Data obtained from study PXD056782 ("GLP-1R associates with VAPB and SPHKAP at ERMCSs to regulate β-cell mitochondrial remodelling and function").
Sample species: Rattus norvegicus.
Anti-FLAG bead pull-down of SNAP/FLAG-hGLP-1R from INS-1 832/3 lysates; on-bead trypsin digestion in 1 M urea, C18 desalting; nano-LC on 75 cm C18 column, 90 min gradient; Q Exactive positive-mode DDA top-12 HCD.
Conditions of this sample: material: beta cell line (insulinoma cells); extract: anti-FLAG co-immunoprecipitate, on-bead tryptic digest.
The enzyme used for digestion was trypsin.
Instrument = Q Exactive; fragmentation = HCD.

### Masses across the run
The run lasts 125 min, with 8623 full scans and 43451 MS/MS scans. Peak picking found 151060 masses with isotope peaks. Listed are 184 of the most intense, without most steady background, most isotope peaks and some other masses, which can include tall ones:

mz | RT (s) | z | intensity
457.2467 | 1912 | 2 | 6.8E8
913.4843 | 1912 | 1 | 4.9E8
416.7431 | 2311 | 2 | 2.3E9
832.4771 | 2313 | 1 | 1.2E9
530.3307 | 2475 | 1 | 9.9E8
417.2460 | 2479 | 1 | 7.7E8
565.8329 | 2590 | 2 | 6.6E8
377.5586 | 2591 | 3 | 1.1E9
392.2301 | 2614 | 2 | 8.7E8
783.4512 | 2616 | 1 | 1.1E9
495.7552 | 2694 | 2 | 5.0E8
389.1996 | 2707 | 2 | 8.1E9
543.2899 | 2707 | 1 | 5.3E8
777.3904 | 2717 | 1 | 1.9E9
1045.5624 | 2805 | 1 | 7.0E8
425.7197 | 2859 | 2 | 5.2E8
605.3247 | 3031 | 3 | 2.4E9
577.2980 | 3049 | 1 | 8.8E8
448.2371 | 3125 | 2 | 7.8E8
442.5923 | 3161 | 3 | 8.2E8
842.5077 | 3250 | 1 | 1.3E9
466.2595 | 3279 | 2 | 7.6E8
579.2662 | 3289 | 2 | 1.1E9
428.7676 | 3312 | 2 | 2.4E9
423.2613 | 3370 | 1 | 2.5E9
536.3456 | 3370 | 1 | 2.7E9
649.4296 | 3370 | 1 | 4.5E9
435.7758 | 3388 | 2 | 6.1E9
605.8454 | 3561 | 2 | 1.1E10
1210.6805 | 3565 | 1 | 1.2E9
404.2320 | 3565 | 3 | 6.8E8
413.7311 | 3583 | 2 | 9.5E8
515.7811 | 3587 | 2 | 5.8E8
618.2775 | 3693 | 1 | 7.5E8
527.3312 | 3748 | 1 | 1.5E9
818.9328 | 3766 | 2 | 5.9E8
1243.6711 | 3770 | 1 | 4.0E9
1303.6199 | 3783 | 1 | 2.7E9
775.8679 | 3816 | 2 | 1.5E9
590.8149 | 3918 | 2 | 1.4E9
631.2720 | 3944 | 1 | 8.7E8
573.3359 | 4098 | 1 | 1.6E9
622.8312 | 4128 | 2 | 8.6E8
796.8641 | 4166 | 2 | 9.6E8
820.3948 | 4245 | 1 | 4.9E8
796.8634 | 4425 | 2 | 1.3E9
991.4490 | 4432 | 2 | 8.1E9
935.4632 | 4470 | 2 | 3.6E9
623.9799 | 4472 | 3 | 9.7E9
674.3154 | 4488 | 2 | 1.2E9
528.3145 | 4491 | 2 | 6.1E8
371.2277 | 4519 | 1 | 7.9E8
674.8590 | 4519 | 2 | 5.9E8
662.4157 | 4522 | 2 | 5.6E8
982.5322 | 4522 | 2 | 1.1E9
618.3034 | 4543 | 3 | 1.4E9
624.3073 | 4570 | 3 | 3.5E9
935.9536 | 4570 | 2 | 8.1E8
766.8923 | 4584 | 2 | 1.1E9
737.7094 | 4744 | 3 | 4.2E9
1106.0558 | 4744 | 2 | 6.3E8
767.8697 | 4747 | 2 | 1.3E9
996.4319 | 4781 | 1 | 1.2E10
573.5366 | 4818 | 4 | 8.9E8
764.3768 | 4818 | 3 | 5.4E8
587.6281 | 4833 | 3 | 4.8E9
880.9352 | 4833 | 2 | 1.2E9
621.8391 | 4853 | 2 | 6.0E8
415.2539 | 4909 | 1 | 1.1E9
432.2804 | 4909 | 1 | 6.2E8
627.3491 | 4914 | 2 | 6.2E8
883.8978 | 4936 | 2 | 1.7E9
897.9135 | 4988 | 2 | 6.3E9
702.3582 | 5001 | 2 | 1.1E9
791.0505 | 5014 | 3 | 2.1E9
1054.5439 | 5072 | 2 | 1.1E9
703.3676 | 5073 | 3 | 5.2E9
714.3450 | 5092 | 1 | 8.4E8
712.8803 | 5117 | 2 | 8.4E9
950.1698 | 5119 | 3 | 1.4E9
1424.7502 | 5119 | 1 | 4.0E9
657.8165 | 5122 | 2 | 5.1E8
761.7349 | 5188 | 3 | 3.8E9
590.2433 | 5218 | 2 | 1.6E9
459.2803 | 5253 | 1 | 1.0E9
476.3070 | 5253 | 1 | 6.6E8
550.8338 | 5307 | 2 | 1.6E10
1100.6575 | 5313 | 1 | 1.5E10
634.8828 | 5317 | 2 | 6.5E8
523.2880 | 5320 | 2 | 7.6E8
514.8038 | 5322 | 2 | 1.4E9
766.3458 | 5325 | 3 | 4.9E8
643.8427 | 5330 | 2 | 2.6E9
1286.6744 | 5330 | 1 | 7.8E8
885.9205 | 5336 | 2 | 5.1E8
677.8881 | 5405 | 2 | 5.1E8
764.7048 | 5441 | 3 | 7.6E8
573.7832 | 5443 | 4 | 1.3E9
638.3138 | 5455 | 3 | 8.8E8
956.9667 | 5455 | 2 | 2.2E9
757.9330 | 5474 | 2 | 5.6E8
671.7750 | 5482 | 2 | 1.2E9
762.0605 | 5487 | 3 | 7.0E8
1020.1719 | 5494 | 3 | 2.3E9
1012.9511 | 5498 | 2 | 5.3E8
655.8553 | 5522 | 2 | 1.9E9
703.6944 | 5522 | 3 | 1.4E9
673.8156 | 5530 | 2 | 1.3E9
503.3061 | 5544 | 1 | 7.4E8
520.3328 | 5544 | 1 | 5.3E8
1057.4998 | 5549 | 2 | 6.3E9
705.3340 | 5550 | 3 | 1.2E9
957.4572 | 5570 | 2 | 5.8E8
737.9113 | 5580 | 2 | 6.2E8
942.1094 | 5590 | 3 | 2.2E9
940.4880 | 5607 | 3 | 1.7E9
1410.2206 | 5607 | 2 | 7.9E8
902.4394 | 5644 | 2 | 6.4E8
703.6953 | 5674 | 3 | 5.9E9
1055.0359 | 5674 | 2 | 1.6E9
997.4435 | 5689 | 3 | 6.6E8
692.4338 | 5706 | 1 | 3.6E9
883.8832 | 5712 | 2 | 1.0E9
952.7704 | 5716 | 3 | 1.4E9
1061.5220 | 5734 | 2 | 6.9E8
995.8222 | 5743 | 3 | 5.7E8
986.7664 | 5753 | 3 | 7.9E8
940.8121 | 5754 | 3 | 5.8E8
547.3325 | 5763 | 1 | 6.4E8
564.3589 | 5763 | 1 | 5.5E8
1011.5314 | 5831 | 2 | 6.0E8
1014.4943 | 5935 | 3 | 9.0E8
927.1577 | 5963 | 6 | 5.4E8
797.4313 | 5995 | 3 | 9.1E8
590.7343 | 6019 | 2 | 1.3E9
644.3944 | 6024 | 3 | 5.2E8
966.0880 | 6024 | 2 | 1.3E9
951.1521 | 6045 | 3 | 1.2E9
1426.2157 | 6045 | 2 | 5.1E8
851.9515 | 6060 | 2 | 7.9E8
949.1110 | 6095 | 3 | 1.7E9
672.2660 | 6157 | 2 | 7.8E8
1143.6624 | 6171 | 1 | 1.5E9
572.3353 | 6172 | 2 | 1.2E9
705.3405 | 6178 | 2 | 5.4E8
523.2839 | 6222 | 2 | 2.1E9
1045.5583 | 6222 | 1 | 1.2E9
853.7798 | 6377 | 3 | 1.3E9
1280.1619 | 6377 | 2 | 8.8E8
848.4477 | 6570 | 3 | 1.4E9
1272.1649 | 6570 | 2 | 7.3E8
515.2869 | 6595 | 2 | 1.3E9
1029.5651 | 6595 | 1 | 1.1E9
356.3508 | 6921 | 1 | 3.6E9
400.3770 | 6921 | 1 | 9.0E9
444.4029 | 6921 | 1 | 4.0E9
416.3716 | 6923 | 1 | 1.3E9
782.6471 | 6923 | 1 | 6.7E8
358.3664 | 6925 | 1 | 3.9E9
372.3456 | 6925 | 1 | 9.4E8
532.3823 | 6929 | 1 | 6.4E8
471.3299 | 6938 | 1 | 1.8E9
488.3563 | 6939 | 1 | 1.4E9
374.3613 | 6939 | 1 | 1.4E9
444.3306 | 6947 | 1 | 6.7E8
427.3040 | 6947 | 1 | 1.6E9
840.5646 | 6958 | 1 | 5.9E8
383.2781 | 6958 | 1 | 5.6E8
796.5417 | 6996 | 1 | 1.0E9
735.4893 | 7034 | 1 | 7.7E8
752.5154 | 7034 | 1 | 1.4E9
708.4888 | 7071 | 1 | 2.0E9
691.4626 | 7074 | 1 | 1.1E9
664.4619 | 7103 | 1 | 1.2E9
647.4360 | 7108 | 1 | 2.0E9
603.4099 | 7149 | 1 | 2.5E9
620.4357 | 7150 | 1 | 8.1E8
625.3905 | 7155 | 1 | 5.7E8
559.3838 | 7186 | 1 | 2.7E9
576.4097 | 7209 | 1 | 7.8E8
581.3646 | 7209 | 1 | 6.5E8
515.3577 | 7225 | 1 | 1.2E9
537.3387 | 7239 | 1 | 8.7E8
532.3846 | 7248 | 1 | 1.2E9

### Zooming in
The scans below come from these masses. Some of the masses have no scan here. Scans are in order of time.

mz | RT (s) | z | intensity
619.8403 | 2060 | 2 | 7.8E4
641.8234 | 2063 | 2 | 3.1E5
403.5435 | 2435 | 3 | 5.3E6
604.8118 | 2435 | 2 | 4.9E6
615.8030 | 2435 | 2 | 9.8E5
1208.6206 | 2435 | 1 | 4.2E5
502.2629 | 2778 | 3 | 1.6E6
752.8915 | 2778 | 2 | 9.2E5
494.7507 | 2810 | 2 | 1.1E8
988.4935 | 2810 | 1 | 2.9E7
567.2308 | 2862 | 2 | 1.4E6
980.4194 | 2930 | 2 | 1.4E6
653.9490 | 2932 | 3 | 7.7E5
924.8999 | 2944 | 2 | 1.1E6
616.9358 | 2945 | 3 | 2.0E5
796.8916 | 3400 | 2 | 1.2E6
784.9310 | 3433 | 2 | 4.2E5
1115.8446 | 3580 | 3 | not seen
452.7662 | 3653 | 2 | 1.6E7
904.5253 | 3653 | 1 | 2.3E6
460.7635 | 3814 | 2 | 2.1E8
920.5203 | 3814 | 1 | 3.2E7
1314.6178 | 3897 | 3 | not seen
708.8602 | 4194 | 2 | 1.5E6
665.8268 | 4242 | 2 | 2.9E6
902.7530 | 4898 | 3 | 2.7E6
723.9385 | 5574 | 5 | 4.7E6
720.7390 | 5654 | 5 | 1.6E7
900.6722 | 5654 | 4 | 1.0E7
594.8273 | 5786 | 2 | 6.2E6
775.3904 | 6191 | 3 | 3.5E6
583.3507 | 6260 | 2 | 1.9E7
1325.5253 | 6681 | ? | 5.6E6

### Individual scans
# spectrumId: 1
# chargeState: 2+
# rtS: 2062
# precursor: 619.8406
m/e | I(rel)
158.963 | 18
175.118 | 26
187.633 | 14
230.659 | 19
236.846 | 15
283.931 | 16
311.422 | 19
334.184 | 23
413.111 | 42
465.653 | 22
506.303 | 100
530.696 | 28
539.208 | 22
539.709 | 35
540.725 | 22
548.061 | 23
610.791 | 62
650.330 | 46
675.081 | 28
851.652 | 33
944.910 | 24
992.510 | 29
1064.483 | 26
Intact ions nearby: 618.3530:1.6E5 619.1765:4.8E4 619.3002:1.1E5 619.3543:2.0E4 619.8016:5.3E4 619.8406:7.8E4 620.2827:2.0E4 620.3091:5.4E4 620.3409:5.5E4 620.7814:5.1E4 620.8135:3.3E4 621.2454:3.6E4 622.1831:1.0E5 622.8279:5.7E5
Assigned peaks: nothing assigned
Candidate: unknown

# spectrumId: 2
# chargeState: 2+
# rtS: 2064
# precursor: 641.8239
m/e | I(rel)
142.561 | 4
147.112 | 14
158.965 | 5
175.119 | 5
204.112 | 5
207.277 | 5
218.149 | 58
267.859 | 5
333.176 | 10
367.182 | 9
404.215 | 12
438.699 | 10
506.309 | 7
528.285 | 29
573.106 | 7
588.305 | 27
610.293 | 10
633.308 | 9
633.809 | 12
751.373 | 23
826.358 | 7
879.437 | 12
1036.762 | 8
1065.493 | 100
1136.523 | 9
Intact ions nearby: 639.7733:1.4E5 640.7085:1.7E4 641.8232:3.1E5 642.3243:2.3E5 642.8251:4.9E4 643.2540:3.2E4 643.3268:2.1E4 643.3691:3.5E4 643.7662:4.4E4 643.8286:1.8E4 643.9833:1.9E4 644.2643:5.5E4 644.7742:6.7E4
Assigned peaks: 147.112 [y1 +K], 218.149 [y2 +A], 333.176 [y3 +D], 404.215 [y4 +A], 588.305 [b6], 751.373 [b7 +Y], 879.437 [b8 +Q], 1065.493 [b10 +AD], 1136.523 [b11 +A], 367.182 [b7-H2O^2], 633.308 [precursor-NH3^2], 633.809 [precursor-NH3^2 M+1]
Candidate: RSVSASYQADAK
Assignment confidence: near certain, 99%

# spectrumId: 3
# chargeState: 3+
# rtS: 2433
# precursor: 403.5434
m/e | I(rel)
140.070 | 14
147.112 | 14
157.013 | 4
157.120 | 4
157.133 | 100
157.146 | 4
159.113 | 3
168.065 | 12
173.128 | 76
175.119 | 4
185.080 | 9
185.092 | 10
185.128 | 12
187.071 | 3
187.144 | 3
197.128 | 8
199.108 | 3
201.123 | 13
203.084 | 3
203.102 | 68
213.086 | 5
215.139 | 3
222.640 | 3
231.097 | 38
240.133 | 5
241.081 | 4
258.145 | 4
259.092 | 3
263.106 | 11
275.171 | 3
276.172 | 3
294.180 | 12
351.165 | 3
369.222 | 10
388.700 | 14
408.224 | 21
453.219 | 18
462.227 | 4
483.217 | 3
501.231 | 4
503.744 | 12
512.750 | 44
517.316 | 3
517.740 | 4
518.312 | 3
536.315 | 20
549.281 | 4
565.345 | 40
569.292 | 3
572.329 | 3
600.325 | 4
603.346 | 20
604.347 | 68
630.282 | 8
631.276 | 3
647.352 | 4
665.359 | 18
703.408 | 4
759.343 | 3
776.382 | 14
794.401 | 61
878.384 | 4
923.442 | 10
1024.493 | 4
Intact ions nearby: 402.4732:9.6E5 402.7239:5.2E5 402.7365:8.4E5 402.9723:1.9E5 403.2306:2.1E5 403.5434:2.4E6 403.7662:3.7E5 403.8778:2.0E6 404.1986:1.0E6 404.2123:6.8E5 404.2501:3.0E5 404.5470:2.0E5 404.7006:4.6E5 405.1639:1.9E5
Assigned peaks: 147.112 [y1 +K], 294.180 [y2 +F], 408.224 [y3 +N], 536.315 [y4 +K], 665.359 [y5 +E], 794.401 [y6 +E], 923.442 [y7 +E], 462.227 [y7^2], 1024.493 [y8 +T], 512.750 [y8^2], 569.292 [y9^2 +I], 185.128 [b2 +AI], 276.172 [y2-H2O], 647.352 [y5-H2O], 388.700 [y6-H2O^2], 453.219 [y7-H2O^2], 503.744 [y8-H2O^2], 157.133 [a2], 187.144 [internal IT-CO], 197.128 [internal IT-H2O], 203.102 [internal TE-CO], 213.086 [internal TE-H2O], 215.139 [internal IT], 231.097 [internal TE], 240.133 [internal EK-H2O], 241.081 [internal EE-H2O], 258.145 [internal EK], 259.092 [internal EE], 501.231 [internal EEKN]
Candidate: AITEEEKNFK
Assignment confidence: near certain, 99%

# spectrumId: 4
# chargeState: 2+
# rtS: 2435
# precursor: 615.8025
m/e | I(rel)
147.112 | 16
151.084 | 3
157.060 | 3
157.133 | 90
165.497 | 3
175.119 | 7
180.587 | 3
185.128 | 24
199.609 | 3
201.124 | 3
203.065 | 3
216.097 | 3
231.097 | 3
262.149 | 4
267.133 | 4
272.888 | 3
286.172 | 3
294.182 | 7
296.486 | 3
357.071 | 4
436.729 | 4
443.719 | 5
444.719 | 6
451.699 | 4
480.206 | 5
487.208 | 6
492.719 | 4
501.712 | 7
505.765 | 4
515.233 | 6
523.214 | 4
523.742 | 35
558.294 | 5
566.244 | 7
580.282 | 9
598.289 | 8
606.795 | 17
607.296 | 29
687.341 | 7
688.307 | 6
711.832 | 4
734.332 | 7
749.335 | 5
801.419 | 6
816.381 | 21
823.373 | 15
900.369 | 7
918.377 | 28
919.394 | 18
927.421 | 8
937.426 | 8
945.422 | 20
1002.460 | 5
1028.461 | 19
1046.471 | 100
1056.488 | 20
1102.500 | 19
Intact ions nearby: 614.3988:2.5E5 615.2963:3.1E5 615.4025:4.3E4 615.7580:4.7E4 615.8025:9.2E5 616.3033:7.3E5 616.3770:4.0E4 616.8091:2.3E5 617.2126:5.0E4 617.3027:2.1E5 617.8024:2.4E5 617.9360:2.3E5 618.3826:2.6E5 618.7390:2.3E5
Against scan 3, the neutral mass is about 21.98 Da heavier. Shared peaks include scan 3's b2, y1 and y2. Shifted by that mass, divided by the ion's charge: scan 3's y5 to 687.341, y6 to 816.381, y7 to 945.422, y8 to 1046.471, y8^2 to 523.742.
Assigned peaks: 147.112 [y1 +K], 294.182 [y2 +F], 687.341 [y5 +E[Cation:Na]KN], 816.381 [y6 +E], 945.422 [y7 +E], 1046.471 [y8 +T], 523.742 [y8^2], 580.282 [y9^2 +I], 185.128 [b2 +AI], 286.172 [b3 +T], 823.373 [b7], 937.426 [b8 +N], 927.421 [y7-H2O], 1028.461 [y8-H2O], 515.233 [y8-NH3^2], 157.133 [a2], 606.795 [precursor-H2O^2], 607.296 [precursor-NH3^2], 231.097 [internal TE], 523.214 [internal EE[Cation:Na]KN]
Candidate: AITEEEKNFK with a sodium ion in place of a proton (+21.982 Da) (unlocalised)
Assignment confidence: very likely, 90%

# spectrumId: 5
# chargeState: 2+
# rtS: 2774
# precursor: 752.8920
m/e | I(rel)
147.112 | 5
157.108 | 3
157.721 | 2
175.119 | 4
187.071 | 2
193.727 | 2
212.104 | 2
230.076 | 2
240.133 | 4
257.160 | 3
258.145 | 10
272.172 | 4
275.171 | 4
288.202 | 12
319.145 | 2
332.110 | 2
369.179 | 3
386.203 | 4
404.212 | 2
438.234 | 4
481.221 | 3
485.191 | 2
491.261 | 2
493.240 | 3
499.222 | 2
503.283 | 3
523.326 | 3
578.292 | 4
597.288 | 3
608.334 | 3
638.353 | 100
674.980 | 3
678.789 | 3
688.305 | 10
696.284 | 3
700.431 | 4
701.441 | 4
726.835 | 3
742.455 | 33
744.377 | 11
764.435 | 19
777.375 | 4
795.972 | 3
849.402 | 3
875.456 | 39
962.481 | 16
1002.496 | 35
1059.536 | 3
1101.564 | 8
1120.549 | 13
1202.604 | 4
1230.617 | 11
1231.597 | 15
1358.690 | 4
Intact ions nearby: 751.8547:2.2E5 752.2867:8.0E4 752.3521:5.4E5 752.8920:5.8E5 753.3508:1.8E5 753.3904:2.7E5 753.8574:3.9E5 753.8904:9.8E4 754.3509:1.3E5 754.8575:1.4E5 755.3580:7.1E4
Assigned peaks: 147.112 [y1 +K], 275.171 [y2 +Q], 404.212 [y3 +E], 503.283 [y4 +V], 1002.496 [b9], 1101.564 [b10 +V], 1230.617 [b11 +E], 1358.690 [b12 +Q], 257.160 [y2-H2O], 258.145 [y2-NH3], 386.203 [y3-H2O], 493.240 [b9-NH3^2], 744.377 [precursor-NH3^2]
Candidate: RPVFVSSNDVEQK
Assignment confidence: very likely, 90%

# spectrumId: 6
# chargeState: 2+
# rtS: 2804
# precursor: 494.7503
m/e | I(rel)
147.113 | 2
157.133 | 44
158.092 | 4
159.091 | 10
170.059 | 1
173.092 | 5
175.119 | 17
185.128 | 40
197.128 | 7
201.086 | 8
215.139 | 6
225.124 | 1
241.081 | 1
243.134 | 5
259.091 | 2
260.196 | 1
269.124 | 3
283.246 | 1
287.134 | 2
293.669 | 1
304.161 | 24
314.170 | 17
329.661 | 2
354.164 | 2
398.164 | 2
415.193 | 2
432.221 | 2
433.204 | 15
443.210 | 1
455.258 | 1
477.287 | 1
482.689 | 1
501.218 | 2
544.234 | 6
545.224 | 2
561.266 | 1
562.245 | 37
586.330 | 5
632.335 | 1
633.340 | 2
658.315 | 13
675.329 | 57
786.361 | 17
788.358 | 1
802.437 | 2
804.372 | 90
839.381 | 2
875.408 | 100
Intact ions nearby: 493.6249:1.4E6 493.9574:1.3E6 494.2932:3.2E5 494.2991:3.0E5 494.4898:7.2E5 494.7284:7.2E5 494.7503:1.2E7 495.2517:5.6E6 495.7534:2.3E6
Assigned peaks: 175.119 [y1 +R], 304.161 [y2 +E], 433.204 [y3 +E], 562.245 [y4 +E], 675.329 [y5 +L], 804.372 [y6 +E], 875.408 [y7 +A], 185.128 [b2 +IA], 314.170 [b3 +E], 158.092 [y1-NH3], 287.134 [y2-NH3], 415.193 [y3-H2O], 544.234 [y4-H2O], 545.224 [y4-NH3], 786.361 [y6-H2O], 157.133 [a2], 173.092 [internal AE-CO], 201.086 [internal AE], 215.139 [internal EL-CO], 225.124 [internal EL-H2O], 241.081 [internal EE-H2O], 243.134 [internal EL], 259.091 [internal EE], 443.210 [internal AELE], 501.218 [internal ELEE]
Candidate: IAELEEER
Assignment confidence: near certain, 99%

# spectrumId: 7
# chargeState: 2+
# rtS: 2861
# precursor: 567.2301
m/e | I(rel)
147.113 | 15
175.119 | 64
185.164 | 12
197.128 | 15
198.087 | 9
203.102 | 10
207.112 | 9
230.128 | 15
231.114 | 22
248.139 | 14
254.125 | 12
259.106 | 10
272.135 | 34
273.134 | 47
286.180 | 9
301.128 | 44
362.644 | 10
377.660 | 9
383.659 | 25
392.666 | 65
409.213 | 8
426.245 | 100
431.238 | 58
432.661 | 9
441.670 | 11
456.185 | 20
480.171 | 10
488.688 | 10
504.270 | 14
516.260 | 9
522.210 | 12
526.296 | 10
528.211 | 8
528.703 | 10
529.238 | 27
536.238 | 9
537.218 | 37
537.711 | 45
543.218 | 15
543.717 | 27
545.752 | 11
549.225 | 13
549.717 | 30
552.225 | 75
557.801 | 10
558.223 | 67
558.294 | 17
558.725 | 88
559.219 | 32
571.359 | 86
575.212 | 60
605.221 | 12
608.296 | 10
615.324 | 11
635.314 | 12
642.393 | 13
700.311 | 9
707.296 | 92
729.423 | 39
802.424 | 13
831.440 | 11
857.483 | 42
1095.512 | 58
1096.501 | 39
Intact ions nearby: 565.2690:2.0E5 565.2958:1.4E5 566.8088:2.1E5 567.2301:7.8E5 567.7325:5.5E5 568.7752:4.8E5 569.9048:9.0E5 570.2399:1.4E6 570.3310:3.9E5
Assigned peaks: nothing assigned
Candidate: no confident match

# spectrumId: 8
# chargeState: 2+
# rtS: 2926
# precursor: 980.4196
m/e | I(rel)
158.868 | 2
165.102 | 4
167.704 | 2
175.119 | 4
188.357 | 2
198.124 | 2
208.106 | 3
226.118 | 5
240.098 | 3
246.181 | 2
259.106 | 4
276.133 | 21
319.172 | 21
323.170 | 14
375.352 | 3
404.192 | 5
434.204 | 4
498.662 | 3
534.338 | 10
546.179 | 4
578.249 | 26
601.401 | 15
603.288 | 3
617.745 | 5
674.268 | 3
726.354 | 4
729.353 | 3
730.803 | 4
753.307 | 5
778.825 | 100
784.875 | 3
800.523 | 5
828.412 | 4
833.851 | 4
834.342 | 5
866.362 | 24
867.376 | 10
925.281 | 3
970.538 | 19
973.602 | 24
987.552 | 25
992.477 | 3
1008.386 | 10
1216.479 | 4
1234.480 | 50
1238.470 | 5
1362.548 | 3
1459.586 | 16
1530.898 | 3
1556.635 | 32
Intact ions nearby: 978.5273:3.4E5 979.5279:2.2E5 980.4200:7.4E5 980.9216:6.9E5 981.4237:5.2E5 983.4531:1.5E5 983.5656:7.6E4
Assigned peaks: 175.119 [y1 +R], 319.172 [y3 +GS], 434.204 [y4 +D], 578.249 [y6 +GS], 1008.386 [y10], 1234.480 [y12 +PE], 617.745 [y12^2], 1362.548 [y13 +Q], 1459.586 [y14 +P], 1556.635 [y15 +P], 778.825 [y15^2], 276.133 [b2 +FQ], 404.192 [b3 +Q], 726.354 [b6 +PPQ], 1216.479 [y12-H2O], 833.851 [y16-H2O^2], 834.342 [y16-NH3^2], 259.106 [b2-NH3], 198.124 [internal QP-CO], 226.118 [internal QP], 323.170 [internal QPP]
Candidate: FQQPPQPEGEEDGSDGSR
Assignment confidence: near certain, 99%

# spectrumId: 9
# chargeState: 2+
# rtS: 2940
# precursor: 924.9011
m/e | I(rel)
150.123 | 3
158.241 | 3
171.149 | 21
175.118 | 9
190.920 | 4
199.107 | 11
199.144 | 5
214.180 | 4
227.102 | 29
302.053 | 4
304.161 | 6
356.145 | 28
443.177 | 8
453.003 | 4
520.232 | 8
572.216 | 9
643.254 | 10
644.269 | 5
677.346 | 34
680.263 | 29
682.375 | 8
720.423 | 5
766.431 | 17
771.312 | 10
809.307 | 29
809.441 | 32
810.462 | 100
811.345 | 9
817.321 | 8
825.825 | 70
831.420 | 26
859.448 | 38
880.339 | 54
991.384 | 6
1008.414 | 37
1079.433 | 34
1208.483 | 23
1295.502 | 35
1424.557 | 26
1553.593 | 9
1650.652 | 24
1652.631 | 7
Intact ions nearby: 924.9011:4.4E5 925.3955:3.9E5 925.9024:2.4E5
Assigned peaks: 175.118 [y1 +R], 304.161 [y2 +E], 520.232 [y4 +SE], 680.263 [y6 +GC], 809.307 [y7 +E], 880.339 [y8 +A], 1008.414 [y9 +Q], 1079.433 [y10 +A], 1208.483 [y11 +E], 1295.502 [y12 +S], 1424.557 [y13 +E], 1553.593 [y14 +E], 1650.652 [y15 +P], 825.825 [y15^2], 199.144 [b2 +VV], 991.384 [y9-NH3], 817.321 [y15-NH3^2], 171.149 [a2], 199.107 [internal PE-CO], 227.102 [internal PE], 356.145 [internal PEE], 443.177 [internal PEES], 572.216 [internal PEESE], 643.254 [internal PEESEA]
Candidate: VVPEESEAQAEGCSEER
Assignment confidence: near certain, 99%

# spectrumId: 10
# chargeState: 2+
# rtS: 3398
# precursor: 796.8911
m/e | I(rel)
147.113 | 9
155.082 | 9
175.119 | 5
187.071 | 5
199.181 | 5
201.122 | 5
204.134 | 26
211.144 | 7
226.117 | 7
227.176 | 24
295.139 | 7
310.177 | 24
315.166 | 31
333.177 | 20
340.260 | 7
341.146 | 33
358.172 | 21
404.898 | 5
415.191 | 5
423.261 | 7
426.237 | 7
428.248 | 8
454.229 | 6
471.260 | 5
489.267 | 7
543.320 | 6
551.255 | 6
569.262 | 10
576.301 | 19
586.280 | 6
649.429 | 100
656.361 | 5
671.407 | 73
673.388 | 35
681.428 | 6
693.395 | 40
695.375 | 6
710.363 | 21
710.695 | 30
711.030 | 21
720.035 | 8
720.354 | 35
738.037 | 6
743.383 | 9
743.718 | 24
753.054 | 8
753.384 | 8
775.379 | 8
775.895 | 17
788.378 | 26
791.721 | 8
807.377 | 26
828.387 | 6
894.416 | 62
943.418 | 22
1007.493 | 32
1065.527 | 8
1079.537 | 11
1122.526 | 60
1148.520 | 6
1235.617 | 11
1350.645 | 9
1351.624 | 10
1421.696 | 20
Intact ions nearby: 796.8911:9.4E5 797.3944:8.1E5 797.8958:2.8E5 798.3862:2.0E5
Assigned peaks: 147.113 [y1 +K], 204.134 [y2 +G], 333.177 [y3 +E], 489.267 [y5 +GV], 576.301 [y6 +S], 720.354 [y8 +GS], 807.377 [y9 +S], 894.416 [y10 +S], 1007.493 [y11 +L], 1122.526 [y12 +D], 1235.617 [y13 +I], 1350.645 [y14 +D], 1421.696 [y15 +A], 358.172 [b3 +[Carbamyl]-KAD], 471.260 [b4 +I], 586.280 [b5 +D], 315.166 [y3-H2O], 226.117 [b2-NH3], 341.146 [b3-NH3], 454.229 [b4-NH3], 569.262 [b5-NH3], 788.378 [precursor-NH3^2], 187.071 [internal AD], 201.122 [internal LS]
Candidate: [Carbamyl]-KADIDLSSGSSGVEGK
Assignment confidence: very likely, 90%

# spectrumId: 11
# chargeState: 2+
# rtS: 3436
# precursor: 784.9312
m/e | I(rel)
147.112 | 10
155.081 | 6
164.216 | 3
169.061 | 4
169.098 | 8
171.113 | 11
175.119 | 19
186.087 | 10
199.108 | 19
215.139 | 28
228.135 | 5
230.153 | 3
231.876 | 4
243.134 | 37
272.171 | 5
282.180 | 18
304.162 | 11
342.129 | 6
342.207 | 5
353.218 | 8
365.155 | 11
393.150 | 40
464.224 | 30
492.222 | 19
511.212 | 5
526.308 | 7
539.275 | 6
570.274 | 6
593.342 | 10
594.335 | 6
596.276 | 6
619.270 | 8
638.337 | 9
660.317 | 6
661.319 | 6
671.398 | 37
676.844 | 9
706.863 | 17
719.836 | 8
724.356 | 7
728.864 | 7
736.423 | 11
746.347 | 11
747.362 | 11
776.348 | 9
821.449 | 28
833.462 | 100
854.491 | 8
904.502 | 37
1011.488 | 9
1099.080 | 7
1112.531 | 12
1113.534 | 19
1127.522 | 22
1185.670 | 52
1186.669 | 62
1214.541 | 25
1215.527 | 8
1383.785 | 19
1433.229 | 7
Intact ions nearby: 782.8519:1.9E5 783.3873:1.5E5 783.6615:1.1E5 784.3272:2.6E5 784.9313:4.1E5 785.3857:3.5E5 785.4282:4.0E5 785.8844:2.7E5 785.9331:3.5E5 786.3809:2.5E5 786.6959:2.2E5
Assigned peaks: 175.119 [y1 +R], 736.423 [y8], 904.502 [y10 +AP], 1185.670 [y13 +PAL], 593.342 [y13^2], 1383.785 [y15 +PT], 186.087 [b2 +GQ], 833.462 [b9], 169.061 [b2-NH3], 282.180 [internal PAL], 353.218 [internal PALA], 1186.669 [y13 M+1]
Candidate: GQPTPALAPGPAPAPAR
Assignment confidence: very likely, 90%

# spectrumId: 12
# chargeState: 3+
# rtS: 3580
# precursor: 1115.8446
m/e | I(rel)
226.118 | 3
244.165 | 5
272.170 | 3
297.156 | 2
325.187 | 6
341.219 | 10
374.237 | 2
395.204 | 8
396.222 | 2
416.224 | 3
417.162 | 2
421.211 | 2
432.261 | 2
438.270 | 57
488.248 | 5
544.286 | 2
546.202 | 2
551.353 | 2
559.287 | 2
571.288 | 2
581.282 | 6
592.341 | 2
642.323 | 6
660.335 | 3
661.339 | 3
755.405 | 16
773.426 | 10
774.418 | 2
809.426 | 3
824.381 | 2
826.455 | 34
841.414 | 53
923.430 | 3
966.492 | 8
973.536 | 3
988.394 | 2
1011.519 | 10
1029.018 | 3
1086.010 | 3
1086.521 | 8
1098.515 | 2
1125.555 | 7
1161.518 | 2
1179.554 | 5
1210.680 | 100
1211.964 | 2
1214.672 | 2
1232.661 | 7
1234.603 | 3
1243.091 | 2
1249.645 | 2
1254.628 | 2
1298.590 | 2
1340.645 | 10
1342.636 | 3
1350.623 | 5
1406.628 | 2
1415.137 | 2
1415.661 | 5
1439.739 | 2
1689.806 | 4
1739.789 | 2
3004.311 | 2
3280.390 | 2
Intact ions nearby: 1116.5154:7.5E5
Assigned peaks: 272.170 [y2 +PR], 416.224 [y4 +GS], 544.286 [y5 +Q], 841.414 [y8 +PAE], 421.211 [y8^2], 1011.519 [y10 +GL], 1125.555 [y11 +N], 1340.645 [y13 +SQ], 1439.739 [y14 +V], 1086.010 [y21^2], 1243.091 [y23^2 +QW], 1350.623 [y25^2 +SQ], 1415.137 [y26^2 +E], 824.381 [y8-NH3], 1298.590 [y24-NH3^2], 1406.628 [y26-NH3^2], 417.162 [internal SEEA], 1086.521 [y21^2 M+1]
Candidate: VSEEAESQQWDTSKGDQVSQNGLPAEQGSPR via the M+1 peak
Assignment confidence: likely, 75%
Other contenders: VSEEAESQQWDTSKGDQ[Deamidated]VSQNGLPAEQGSPR, long shot, 5%
The 1 Da shift has two readings: isotope or deamidation.

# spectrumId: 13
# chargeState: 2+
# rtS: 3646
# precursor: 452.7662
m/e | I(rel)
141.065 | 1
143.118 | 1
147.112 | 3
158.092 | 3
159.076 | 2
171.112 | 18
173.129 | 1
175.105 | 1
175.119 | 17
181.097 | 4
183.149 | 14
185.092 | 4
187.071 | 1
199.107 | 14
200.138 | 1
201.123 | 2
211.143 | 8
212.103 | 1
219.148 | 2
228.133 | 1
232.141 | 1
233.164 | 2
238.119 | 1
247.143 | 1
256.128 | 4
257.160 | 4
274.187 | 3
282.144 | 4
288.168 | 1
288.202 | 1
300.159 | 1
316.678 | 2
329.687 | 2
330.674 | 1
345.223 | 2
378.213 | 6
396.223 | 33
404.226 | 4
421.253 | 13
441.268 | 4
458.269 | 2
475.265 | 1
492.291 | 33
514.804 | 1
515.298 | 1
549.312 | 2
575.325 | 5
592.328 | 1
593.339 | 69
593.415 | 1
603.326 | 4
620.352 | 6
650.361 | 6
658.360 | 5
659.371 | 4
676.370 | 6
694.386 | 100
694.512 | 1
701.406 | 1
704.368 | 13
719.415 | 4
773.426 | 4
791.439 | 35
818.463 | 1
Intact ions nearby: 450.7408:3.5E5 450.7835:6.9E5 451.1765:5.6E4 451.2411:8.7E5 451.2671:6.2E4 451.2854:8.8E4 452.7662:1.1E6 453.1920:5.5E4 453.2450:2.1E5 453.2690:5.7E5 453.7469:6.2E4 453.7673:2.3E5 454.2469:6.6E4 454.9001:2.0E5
Assigned peaks: 175.119 [y1 +R], 274.187 [y2 +V], 421.253 [y3 +F], 492.291 [y4 +A], 593.339 [y5 +T], 694.386 [y6 +T], 791.439 [y7 +P], 396.223 [y7^2], 211.143 [b2 +LP], 158.092 [y1-NH3], 257.160 [y2-NH3], 404.226 [y3-NH3], 475.265 [y4-NH3], 575.325 [y5-H2O], 288.168 [y5-H2O^2], 676.370 [y6-H2O], 773.426 [y7-H2O], 183.149 [a2], 171.112 [internal PT-CO], 181.097 [internal PT-H2O], 199.107 [internal PT], 219.148 [internal FV-CO], 247.143 [internal FV]
Candidate: LPTTAFVR
Assignment confidence: near certain, 99%

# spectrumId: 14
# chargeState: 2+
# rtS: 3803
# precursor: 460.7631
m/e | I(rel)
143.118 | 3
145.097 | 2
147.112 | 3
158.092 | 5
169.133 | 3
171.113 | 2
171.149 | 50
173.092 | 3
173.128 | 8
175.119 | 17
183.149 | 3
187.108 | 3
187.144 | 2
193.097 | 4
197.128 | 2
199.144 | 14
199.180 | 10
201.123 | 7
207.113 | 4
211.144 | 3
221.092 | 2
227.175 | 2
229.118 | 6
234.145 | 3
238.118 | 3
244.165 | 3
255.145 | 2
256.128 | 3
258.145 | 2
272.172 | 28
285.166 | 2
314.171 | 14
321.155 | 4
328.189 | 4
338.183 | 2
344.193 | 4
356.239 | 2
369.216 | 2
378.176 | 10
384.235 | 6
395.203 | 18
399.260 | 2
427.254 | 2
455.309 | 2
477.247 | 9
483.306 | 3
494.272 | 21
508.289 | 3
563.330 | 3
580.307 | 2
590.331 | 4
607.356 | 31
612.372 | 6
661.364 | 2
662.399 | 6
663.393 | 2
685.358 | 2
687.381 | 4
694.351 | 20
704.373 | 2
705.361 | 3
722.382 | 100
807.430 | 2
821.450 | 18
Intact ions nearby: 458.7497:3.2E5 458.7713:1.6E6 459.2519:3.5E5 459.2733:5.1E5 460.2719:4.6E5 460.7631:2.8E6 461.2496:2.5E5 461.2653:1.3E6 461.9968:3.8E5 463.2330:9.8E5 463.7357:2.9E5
Assigned peaks: 175.119 [y1 +R], 338.183 [y2 +Y], 395.203 [y3 +G], 494.272 [y4 +V], 607.356 [y5 +L], 722.382 [y6 +D], 821.450 [y7 +V], 199.144 [b2 +VV], 314.171 [b3 +D], 427.254 [b4 +L], 158.092 [y1-NH3], 321.155 [y2-NH3], 378.176 [y3-NH3], 477.247 [y4-NH3], 590.331 [y5-NH3], 704.373 [y6-H2O], 705.361 [y6-NH3], 171.149 [a2], 399.260 [a4], 193.097 [internal GY-CO], 201.123 [internal DL-CO], 221.092 [internal GY], 229.118 [internal DL], 328.189 [internal VDL]
Candidate: VVDLVGYR
Assignment confidence: near certain, 99%

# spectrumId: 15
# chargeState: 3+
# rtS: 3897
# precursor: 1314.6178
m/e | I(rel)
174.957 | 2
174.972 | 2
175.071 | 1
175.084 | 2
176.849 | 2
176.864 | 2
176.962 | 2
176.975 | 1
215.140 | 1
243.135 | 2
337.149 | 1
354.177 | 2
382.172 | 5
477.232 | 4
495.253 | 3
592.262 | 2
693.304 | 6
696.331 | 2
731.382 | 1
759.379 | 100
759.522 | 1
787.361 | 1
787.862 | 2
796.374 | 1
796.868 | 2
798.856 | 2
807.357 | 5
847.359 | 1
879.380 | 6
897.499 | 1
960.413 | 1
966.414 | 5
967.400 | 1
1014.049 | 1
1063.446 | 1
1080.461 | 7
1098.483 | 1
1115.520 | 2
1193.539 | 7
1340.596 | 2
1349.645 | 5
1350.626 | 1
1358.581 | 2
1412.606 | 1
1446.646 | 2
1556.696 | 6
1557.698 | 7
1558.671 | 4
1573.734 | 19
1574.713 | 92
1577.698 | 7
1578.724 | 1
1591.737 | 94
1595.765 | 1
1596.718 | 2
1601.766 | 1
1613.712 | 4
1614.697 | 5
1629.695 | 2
Assigned peaks: nothing assigned
Candidate: not identified

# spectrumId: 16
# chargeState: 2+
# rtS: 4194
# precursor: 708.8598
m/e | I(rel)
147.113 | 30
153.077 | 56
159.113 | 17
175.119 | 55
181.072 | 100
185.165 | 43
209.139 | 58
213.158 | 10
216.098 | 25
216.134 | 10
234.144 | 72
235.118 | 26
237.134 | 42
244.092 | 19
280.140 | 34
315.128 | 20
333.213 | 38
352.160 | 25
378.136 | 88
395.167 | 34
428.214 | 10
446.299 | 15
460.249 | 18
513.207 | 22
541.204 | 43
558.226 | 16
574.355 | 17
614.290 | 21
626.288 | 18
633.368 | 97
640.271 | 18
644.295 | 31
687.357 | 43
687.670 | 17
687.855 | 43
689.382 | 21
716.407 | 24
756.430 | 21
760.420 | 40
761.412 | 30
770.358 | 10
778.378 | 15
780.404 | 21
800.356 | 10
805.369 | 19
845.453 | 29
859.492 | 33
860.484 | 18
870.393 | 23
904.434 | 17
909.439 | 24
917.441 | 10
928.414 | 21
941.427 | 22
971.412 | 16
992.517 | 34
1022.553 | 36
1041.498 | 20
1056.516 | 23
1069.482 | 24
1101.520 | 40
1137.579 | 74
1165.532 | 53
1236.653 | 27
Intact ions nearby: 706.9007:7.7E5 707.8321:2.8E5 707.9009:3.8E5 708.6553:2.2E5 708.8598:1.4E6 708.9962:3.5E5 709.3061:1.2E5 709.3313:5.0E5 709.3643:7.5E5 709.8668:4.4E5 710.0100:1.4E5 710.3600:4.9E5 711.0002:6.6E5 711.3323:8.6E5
Assigned peaks: 147.113 [y1 +K], 234.144 [y2 +S], 333.213 [y3 +V], 446.299 [y4 +I], 574.355 [y5 +Q], 689.382 [y6 +D], 760.420 [y7 +A], 859.492 [y8 +V], 1022.553 [y9 +Y], 1137.579 [y10 +D], 1236.653 [y11 +V], 181.072 [b1 +[Carbamyl]-H], 280.140 [b2 +V], 395.167 [b3 +D], 558.226 [b4 +Y], 971.412 [b8], 216.134 [y2-H2O], 153.077 [a1], 315.128 [internal ADQ], 428.214 [internal ADQI]
Candidate: [Carbamyl]-HVDYVADQIVSK
Assignment confidence: very likely, 90%

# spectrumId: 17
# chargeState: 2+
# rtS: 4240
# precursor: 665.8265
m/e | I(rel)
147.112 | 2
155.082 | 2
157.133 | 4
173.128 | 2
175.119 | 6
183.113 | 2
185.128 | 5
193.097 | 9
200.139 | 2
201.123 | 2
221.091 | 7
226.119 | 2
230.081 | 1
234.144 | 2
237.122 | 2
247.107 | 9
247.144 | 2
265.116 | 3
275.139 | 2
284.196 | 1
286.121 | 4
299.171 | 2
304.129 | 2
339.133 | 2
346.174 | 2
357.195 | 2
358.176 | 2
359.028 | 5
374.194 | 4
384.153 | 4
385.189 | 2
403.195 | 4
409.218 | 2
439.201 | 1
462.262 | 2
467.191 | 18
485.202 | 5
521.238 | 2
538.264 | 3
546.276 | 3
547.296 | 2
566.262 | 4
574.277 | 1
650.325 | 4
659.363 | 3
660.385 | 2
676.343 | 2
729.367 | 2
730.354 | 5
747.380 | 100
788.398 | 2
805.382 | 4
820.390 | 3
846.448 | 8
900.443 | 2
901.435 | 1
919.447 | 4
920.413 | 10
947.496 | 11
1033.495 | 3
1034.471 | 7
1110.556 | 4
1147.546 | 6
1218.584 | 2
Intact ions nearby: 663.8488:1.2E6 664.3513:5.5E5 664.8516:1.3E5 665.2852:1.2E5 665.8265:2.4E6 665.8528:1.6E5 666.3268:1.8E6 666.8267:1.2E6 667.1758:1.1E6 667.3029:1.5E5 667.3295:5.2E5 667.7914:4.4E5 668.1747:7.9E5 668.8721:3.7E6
Assigned peaks: 175.119 [y1 +R], 462.262 [y4 +VST], 650.325 [y6 +GM], 747.380 [y7 +P], 374.194 [y7^2], 846.448 [y8 +V], 947.496 [y9 +T], 1110.556 [y10 +Y], 221.091 [b2 +GY], 384.153 [b3 +Y], 485.202 [b4 +T], 346.174 [y3-NH3], 729.367 [y7-H2O], 730.354 [y7-NH3], 467.191 [b4-H2O], 566.262 [b5-H2O], 193.097 [a2], 155.082 [internal PG], 173.128 [internal TV-CO], 183.113 [internal TV-H2O], 201.123 [internal TV], 237.122 [internal YT-CO], 247.107 [internal YT-H2O], 265.116 [internal YT], 286.121 [internal PGM], 385.189 [internal VPGM]
Candidate: GYYTVPGMVSTR
Assignment confidence: near certain, 99%
Looks chimeric with: LANIDEEMLQR (2+, m/z 666.33): 185.128 [b2], 299.171 [b3], 676.343 [y5], 805.382 [y6], 920.413 [y7], 1033.495 [y8]

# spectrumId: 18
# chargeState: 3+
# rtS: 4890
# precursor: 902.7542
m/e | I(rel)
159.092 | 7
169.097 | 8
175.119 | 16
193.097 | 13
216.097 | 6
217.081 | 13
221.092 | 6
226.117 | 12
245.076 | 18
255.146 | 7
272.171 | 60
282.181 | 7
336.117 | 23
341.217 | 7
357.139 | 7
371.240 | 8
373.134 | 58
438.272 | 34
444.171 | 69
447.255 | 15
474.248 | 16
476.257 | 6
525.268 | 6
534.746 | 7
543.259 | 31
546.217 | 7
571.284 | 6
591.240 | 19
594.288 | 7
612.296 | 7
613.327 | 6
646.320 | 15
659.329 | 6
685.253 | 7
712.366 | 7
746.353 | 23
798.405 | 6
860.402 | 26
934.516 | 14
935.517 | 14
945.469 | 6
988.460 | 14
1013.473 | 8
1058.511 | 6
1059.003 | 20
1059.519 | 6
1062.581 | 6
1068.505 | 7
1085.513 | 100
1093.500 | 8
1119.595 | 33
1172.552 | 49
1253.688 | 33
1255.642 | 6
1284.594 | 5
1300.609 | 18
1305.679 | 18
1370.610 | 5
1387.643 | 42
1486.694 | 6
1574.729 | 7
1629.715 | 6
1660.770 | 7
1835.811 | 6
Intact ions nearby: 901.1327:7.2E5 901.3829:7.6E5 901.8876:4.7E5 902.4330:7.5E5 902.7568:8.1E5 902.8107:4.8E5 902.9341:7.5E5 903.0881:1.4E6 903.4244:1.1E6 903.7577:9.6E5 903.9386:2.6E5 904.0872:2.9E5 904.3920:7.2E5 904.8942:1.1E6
Assigned peaks: 175.119 [y1 +R], 272.171 [y2 +P], 371.240 [y3 +V], 474.248 [y4 +C], 659.329 [y6 +NA], 746.353 [y7 +S], 860.402 [y8 +N], 988.460 [y9 +Q], 1085.513 [y10 +P], 543.259 [y10^2], 1172.552 [y11 +S], 1300.609 [y12 +Q], 1387.643 [y13 +S], 1486.694 [y14 +V], 1660.770 [y16 +SS], 1058.511 [y21^2], 245.076 [b2 +DE], 373.134 [b3 +Q], 444.171 [b4 +A], 591.240 [b5 +F], 255.146 [y2-NH3], 534.746 [y10-NH3^2], 1370.610 [y13-NH3], 217.081 [a2], 169.097 [internal PA], 216.097 [internal SQ], 226.117 [internal PQ], 282.181 [internal PAL]
Candidate: DEQAFPALSSSSVSQSPQNSNACVPR
Assignment confidence: near certain, 99%

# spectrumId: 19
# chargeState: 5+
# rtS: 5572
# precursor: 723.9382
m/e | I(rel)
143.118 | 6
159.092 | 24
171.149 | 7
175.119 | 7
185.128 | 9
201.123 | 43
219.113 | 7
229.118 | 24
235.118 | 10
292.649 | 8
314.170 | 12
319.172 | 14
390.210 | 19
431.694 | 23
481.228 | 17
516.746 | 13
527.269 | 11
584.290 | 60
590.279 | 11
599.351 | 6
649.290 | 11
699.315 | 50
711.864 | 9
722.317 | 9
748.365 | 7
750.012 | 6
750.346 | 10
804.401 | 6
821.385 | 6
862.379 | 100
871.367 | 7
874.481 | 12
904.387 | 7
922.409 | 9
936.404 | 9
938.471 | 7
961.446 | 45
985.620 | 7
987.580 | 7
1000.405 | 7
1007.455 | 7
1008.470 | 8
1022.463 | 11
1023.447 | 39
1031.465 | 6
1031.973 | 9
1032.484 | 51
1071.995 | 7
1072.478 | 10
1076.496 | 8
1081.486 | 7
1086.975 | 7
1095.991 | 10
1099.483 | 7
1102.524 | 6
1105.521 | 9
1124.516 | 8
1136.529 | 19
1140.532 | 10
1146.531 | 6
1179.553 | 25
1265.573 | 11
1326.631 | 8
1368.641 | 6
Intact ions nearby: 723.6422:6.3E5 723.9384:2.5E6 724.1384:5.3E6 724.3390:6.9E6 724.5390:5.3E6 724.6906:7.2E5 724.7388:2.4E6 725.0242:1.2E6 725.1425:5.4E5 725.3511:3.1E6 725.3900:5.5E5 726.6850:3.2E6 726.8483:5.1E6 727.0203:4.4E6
Assigned peaks: 175.119 [y1 +R], 319.172 [y3 +GS], 390.210 [y4 +A], 527.269 [y5 +H], 584.290 [y6 +G], 292.649 [y6^2], 699.315 [y7 +D], 862.379 [y8 +Y], 431.694 [y8^2], 961.446 [y9 +V], 481.228 [y9^2], 1032.484 [y10 +A], 516.746 [y10^2], 1179.553 [y11 +F], 590.279 [y11^2], 1326.631 [y12 +F], 922.409 [y16^2], 1007.455 [y18^2 +GL], 1124.516 [y20^2 +PH], 750.012 [y20^3], 229.118 [b2 +VE], 1000.405 [b9], 1368.641 [b13], 936.404 [b9-CH4SO], 821.385 [b16-H2O^2], 1136.529 [b21-H2O^2], 201.123 [a2], 219.113 [internal FA], 235.118 [internal PH], 649.290 [internal PHGLED], 159.092 [imm W], 750.346 [y20^3 M+1]
Candidate: VEM[Oxidation]EDAHTAVVGIPHGLEDWSFFAVYDGHAGSR
Assignment confidence: near certain, 98%

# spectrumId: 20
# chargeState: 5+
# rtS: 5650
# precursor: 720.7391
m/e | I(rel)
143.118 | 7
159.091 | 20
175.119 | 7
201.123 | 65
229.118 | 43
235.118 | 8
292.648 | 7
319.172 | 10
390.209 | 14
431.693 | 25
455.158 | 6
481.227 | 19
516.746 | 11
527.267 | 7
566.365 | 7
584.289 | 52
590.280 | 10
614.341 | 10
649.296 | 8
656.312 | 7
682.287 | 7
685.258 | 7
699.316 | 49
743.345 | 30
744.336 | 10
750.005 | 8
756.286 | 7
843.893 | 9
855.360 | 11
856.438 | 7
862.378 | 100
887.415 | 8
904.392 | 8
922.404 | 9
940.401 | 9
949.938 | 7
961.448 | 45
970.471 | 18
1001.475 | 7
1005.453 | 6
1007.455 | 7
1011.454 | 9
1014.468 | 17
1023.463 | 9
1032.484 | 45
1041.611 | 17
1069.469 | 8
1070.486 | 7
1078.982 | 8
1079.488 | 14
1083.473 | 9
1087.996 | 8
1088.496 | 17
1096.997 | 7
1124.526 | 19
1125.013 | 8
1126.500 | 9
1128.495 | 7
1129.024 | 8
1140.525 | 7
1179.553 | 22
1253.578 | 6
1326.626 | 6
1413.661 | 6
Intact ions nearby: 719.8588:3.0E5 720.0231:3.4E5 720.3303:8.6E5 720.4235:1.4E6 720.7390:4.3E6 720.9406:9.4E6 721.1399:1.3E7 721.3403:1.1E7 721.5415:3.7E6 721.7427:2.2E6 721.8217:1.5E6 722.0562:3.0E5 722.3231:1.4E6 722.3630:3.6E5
Against scan 19, the neutral mass is about 16.00 Da lighter. The peaks in common include that scan's y10, y10^2, y11, y11^2, y12, y16^2, y18^2 and y20^3.
Assigned peaks: 175.119 [y1 +R], 319.172 [y3 +GS], 390.209 [y4 +A], 527.267 [y5 +H], 584.289 [y6 +G], 292.648 [y6^2], 699.316 [y7 +D], 862.378 [y8 +Y], 431.693 [y8^2], 961.448 [y9 +V], 481.227 [y9^2], 1032.484 [y10 +A], 516.746 [y10^2], 1179.553 [y11 +F], 590.280 [y11^2], 1326.626 [y12 +F], 1413.661 [y13 +S], 922.404 [y16^2 +EDW], 1007.455 [y18^2 +GL], 750.005 [y20^3 +PH], 229.118 [b2 +VE], 1083.473 [b10], 682.287 [y7-NH3], 1014.468 [y10-H2O], 201.123 [a2], 235.118 [internal PH], 649.296 [internal PHGLED], 159.091 [imm W]
Candidate: VEMEDAHTAVVGIPHGLEDWSFFAVYDGHAGSR
Assignment confidence: near certain, 99%

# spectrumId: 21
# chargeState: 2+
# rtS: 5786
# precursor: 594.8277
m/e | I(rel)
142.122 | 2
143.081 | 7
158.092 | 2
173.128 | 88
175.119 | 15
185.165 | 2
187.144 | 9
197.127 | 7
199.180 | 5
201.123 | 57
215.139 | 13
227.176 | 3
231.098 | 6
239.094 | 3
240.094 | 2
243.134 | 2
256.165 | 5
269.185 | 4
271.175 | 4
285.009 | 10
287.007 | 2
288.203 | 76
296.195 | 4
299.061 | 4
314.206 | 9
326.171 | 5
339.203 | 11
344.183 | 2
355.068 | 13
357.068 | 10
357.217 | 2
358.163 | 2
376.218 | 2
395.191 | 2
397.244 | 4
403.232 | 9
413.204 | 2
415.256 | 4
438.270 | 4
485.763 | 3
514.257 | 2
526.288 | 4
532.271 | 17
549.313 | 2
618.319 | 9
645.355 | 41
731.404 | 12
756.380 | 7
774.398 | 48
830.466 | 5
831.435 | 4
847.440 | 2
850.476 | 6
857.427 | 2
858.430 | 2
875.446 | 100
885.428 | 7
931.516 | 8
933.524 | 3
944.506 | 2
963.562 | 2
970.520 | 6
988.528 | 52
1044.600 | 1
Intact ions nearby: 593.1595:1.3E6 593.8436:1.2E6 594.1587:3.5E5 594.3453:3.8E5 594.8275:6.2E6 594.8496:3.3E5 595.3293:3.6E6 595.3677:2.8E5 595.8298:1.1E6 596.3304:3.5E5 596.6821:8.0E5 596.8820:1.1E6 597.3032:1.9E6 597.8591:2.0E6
Assigned peaks: 175.119 [y1 +R], 288.203 [y2 +L], 403.232 [y3 +D], 532.271 [y4 +E], 645.355 [y5 +I], 774.398 [y6 +E], 875.446 [y7 +T], 988.528 [y8 +L], 201.123 [b2 +SL], 314.206 [b3 +L], 415.256 [b4 +T], 158.092 [y1-NH3], 271.175 [y2-NH3], 514.257 [y4-H2O], 756.380 [y6-H2O], 857.427 [y7-H2O], 970.520 [y8-H2O], 485.763 [y8-H2O^2], 296.195 [b3-H2O], 397.244 [b4-H2O], 526.288 [b5-H2O], 173.128 [a2], 187.144 [internal LT-CO], 197.127 [internal LT-H2O], 199.180 [internal LL-CO], 215.139 [internal LT], 227.176 [internal LL], 231.098 [internal TE], 243.134 [internal EI], 326.171 [internal LTE-H2O], 344.183 [internal LTE], 358.163 [internal IED]
Candidate: SLLTEIEDLR
Assignment confidence: near certain, 99%

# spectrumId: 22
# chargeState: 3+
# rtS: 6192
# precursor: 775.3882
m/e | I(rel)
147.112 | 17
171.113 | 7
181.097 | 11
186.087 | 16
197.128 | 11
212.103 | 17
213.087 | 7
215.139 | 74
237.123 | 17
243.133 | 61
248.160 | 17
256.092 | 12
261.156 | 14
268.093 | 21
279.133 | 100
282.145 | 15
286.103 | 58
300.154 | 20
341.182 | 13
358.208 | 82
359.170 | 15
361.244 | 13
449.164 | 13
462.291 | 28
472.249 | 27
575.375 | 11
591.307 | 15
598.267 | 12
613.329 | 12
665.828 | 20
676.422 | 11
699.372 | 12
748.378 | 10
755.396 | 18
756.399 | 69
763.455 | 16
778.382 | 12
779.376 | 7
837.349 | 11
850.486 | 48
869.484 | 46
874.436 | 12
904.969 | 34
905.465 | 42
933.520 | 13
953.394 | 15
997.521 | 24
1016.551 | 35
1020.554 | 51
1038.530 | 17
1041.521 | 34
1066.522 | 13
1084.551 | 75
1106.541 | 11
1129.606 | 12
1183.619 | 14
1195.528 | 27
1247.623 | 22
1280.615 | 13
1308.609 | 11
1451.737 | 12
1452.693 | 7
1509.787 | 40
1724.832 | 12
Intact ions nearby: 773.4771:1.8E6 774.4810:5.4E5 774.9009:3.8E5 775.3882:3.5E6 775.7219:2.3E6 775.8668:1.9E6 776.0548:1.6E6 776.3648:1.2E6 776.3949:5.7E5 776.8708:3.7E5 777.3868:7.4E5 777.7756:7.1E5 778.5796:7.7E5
Assigned peaks: nothing assigned
Candidate: unidentified

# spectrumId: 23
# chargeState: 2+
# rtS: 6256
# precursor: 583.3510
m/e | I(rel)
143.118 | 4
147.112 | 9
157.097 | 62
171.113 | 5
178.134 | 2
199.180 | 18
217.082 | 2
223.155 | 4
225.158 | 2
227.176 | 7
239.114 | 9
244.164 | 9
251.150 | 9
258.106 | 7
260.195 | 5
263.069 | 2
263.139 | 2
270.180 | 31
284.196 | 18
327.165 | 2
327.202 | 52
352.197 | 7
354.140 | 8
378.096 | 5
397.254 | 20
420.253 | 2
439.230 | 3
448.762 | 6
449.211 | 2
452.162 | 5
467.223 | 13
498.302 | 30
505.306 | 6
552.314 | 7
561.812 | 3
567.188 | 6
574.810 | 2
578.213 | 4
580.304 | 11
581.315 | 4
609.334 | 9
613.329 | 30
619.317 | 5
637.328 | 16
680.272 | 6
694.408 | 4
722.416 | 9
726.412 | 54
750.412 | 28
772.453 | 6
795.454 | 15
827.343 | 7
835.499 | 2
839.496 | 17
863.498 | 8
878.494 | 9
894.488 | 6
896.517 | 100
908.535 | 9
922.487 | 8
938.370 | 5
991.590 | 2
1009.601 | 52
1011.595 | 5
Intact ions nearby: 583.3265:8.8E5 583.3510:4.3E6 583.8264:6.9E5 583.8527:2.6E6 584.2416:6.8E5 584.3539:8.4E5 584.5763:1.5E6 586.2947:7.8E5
Assigned peaks: 147.112 [y1 +K], 260.195 [y2 +L], 397.254 [y3 +H], 498.302 [y4 +T], 613.329 [y5 +D], 726.412 [y6 +L], 839.496 [y7 +L], 420.253 [y7^2], 896.517 [y8 +G], 448.762 [y8^2], 1009.601 [y9 +L], 505.306 [y9^2], 157.097 [b1 +[Carbamyl]-I], 270.180 [b2 +L], 327.202 [b3 +G], 991.590 [y9-H2O], 143.118 [internal LG-CO], 171.113 [internal LG], 199.180 [internal LL-CO], 217.082 [internal DT], 223.155 [internal HL-CO], 227.176 [internal LL], 239.114 [internal TH], 251.150 [internal HL], 284.196 [internal LGL], 352.197 [internal THL], 354.140 [internal DTH], 467.223 [internal LDTH]
Candidate: [Carbamyl]-ILGLLDTHLK
Assignment confidence: very likely, 85%

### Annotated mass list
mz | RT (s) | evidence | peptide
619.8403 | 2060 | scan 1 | unknown
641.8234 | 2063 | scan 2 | RSVSASYQADAK
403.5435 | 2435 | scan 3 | AITEEEKNFK
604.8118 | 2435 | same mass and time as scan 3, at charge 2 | AITEEEKNFK
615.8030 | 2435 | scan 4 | AITEEEKNFK + a sodium ion in place of a proton (+21.982 Da) (site open)
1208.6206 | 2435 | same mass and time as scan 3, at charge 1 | AITEEEKNFK
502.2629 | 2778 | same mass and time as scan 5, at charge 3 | RPVFVSSNDVEQK
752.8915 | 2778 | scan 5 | RPVFVSSNDVEQK
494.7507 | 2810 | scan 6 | IAELEEER
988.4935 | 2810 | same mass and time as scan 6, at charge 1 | IAELEEER
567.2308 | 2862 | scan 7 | unknown
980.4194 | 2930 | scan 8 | FQQPPQPEGEEDGSDGSR
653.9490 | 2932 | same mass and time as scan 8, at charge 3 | FQQPPQPEGEEDGSDGSR
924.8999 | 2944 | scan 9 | VVPEESEAQAEGCSEER
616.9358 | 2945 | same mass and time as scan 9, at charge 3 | VVPEESEAQAEGCSEER
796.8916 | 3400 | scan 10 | [Carbamyl]-KADIDLSSGSSGVEGK
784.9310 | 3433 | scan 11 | GQPTPALAPGPAPAPAR
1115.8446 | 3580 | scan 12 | VSEEAESQQWDTSKGDQVSQNGLPAEQGSPR via the M+1 peak (uncertain)
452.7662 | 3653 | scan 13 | LPTTAFVR
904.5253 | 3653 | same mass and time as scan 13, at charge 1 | LPTTAFVR
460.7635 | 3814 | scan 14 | VVDLVGYR
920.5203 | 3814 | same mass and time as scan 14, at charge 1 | VVDLVGYR
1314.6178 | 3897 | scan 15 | unknown
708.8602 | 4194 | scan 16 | [Carbamyl]-HVDYVADQIVSK
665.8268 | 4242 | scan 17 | GYYTVPGMVSTR
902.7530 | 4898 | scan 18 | DEQAFPALSSSSVSQSPQNSNACVPR
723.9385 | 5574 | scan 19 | VEM[Oxidation]EDAHTAVVGIPHGLEDWSFFAVYDGHAGSR
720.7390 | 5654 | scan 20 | VEMEDAHTAVVGIPHGLEDWSFFAVYDGHAGSR
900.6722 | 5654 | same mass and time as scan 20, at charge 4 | VEMEDAHTAVVGIPHGLEDWSFFAVYDGHAGSR
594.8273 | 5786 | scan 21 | SLLTEIEDLR
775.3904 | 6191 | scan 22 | unknown
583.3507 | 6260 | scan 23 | [Carbamyl]-ILGLLDTHLK
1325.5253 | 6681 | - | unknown